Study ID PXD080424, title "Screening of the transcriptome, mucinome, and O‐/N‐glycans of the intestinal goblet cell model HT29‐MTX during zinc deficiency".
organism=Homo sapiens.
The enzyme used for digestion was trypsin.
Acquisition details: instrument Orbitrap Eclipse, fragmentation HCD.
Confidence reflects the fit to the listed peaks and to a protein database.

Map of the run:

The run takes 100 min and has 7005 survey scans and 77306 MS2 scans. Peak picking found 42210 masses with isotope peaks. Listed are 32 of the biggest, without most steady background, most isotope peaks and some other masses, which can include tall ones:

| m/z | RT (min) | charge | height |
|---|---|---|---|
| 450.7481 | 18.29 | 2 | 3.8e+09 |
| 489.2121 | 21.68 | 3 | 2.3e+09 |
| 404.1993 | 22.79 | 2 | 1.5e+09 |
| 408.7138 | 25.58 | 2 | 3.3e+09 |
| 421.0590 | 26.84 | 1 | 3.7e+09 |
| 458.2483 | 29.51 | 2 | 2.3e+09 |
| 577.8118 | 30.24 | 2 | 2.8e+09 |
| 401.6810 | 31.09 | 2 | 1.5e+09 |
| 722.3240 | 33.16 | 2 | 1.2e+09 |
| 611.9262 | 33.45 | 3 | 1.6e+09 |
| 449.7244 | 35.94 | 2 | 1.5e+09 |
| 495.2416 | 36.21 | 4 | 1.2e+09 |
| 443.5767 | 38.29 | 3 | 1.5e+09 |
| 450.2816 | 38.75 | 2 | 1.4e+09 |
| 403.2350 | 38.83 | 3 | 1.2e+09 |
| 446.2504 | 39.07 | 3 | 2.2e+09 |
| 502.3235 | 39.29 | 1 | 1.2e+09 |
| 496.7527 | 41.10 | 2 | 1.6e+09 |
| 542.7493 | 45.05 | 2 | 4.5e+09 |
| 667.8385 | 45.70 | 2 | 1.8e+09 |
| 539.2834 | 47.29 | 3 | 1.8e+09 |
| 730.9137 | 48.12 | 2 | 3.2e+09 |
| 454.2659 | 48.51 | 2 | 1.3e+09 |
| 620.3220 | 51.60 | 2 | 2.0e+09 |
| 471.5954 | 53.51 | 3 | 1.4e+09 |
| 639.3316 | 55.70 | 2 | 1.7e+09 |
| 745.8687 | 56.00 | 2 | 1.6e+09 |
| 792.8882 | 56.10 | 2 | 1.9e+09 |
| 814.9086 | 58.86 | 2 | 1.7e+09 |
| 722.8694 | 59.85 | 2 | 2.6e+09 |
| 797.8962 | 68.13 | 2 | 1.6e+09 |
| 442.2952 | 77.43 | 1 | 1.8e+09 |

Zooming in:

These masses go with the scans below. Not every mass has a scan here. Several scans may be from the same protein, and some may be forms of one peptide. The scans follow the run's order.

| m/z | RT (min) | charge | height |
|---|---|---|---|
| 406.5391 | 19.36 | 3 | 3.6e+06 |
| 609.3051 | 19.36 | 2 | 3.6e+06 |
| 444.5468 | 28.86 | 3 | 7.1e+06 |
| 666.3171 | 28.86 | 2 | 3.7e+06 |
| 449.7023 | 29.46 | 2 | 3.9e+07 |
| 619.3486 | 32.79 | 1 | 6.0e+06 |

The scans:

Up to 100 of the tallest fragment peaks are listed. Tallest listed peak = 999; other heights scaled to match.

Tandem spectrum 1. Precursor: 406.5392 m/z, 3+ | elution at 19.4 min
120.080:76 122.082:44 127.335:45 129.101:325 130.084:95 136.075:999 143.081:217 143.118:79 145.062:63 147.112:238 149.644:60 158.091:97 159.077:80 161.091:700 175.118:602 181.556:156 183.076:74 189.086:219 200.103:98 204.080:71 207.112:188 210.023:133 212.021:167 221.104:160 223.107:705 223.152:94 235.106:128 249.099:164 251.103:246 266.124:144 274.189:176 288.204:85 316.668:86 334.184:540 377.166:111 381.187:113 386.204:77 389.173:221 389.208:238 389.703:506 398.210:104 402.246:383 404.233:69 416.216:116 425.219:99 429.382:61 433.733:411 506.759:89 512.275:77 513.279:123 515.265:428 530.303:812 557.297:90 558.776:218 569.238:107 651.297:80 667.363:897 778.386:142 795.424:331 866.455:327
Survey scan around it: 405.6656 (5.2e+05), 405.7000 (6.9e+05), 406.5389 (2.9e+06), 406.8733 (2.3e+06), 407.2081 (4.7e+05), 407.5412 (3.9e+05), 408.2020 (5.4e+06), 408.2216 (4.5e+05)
Interpreted peaks:
  175.12 y1 +R
  274.19 y2 +V
  402.25 y3 +Q
  530.30 y4 +Q
  667.36 y5 +H
  334.18 y5++
  795.42 y6 +Q
  398.21 y6++
  866.46 y7 +A
  433.73 y7++
  515.27 y8++ +Y
  558.78 y9++ +S
  189.09 b2 +TS
  158.09 y1-NH3
  513.28 y4-NH3
  778.39 y6-NH3
  389.70 y6-NH3++
  425.22 y7-NH3++
  506.76 y8-NH3++
  161.09 a2
  200.10 internal AQ
  207.11 internal YA-CO
  223.11 internal SY-CO
  235.11 internal YA
  251.10 internal SY
  266.12 internal QH
  136.08 imm(Y)
Sequences that fit:
1. TSYAQHQQVR (confidence 99%)
From: Small ribosomal subunit protein eS1 (RPS3A, P61247)

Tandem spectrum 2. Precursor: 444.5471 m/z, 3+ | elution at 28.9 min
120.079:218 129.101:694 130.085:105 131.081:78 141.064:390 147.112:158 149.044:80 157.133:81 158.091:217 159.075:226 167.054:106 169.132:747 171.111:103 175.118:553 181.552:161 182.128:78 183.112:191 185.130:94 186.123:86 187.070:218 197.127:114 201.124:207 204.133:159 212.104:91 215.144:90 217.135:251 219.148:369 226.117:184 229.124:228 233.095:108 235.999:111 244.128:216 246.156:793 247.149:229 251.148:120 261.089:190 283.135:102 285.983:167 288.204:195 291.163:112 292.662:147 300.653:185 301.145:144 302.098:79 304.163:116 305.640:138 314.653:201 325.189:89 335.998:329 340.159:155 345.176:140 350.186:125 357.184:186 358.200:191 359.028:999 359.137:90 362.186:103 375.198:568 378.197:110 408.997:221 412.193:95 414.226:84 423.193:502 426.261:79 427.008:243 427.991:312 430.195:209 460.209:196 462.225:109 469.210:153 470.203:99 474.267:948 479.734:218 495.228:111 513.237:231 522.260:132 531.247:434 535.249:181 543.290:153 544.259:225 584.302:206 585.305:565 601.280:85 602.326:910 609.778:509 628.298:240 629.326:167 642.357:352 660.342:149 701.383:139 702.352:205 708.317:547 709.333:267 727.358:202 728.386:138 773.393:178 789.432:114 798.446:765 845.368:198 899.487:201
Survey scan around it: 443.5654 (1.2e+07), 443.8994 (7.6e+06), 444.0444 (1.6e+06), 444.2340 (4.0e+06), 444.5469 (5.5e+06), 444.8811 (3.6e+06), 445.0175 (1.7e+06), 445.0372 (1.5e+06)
Interpreted peaks:
  147.11 y1 +K
  204.13 y2 +G
  291.16 y3 +S
  378.20 y4 +S
  522.26 y6 +GS
  708.32 y8 +GE
  845.37 y9 +H
  423.19 y9++
  479.73 y10++ +L
  544.26 y11++ +E
  609.78 y12++ +M
  129.10 y1-H2O
  130.09 y1-NH3
  186.12 y2-H2O
  535.25 y11-H2O++
  217.14 a2
Sequences that fit:
1. LMELHGEGSSSGK (confidence 90%)
From: Small ribosomal subunit protein eS1 (RPS3A, P61247)

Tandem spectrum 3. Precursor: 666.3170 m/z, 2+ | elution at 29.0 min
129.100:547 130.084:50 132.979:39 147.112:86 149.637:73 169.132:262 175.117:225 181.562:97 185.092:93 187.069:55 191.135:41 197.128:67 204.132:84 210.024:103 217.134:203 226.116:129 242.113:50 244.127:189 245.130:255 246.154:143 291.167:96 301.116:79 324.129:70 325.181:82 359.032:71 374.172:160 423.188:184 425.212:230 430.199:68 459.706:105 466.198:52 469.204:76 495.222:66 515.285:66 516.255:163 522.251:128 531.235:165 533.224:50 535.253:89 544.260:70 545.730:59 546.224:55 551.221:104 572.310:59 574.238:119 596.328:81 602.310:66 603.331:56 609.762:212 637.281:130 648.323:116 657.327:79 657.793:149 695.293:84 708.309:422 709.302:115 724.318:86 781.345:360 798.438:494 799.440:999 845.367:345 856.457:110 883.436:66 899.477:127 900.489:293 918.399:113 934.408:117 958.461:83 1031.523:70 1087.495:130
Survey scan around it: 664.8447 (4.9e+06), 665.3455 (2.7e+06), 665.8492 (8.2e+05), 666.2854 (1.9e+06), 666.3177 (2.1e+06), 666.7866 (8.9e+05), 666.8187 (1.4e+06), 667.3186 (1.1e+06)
The same neutral mass as scan 2, at another charge and at about the same time. Shared peaks include scan 2's y1, y2, y3, y6, y8, y9, y9++ and y11++.
Interpreted peaks:
  147.11 y1 +K
  204.13 y2 +G
  291.17 y3 +S
  522.25 y6 +GSS
  708.31 y8 +GE
  845.37 y9 +H
  423.19 y9++
  958.46 y10 +L
  1087.50 y11 +E
  544.26 y11++
  609.76 y12++ +M
  245.13 b2 +LM
  374.17 b3 +E
  129.10 y1-H2O
  130.08 y1-NH3
  535.25 y11-H2O++
  217.13 a2
  657.79 parent-NH3++
  324.13 internal HGE
Sequences that fit:
1. LMELHGEGSSSGK (confidence 99%)
From: Small ribosomal subunit protein eS1 (RPS3A, P61247)

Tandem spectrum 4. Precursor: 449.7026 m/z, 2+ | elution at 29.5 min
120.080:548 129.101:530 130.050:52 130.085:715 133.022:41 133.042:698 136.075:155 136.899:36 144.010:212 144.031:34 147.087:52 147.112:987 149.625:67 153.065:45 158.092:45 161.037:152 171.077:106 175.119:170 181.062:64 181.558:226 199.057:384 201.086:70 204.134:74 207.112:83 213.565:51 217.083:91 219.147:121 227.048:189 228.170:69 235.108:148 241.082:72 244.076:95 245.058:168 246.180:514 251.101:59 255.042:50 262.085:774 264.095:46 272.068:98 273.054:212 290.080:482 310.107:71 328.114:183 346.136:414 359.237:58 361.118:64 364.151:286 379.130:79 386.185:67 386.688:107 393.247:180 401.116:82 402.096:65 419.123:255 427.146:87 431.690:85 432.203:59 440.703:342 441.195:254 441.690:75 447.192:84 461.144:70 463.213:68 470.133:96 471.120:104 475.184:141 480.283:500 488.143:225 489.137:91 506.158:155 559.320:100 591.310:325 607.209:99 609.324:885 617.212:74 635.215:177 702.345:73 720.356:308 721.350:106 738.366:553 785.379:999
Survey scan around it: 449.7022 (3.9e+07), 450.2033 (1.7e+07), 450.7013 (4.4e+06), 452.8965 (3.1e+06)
Interpreted peaks:
  147.11 y1 +K
  246.18 y2 +V
  393.25 y3 +F
  480.28 y4 +S
  609.32 y5 +E
  738.37 y6 +E
  290.08 b2 +C[+57.0215]E
  419.12 b3 +E
  506.16 b4 +S
  129.10 y1-H2O
  130.09 y1-NH3
  228.17 y2-H2O
  591.31 y5-H2O
  720.36 y6-H2O
  721.35 y6-NH3
  272.07 b2-H2O
  401.12 b3-H2O
  488.14 b4-H2O
  635.22 b5-H2O
  133.04 a1
  262.09 a2
  440.70 parent-H2O++
  441.20 parent-NH3++
  207.11 internal SF-CO
  217.08 internal ES
  235.11 internal SF
  364.15 internal ESF
  120.08 imm(F)
Sequences that fit:
1. C[+57.0215]EESFVK (confidence 99%)
From: Complement decay-accelerating factor (CD55, P08174) (or a close relative)

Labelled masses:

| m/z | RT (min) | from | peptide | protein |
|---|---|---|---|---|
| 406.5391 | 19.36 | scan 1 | TSYAQHQQVR | RPS3A |
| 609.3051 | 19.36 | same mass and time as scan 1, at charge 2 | TSYAQHQQVR | RPS3A |
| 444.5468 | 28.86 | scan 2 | LMELHGEGSSSGK | RPS3A |
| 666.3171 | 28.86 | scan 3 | LMELHGEGSSSGK | RPS3A |
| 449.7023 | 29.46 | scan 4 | C[+57.0215]EESFVK | CD55 (or a close relative) |
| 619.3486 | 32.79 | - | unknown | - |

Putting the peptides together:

- Scans 1, 2 and 3: 2 peptides of Small ribosomal subunit protein eS1 (RPS3A, P61247). These scans cover residues 153-162 and 228-240 of its 264 residues.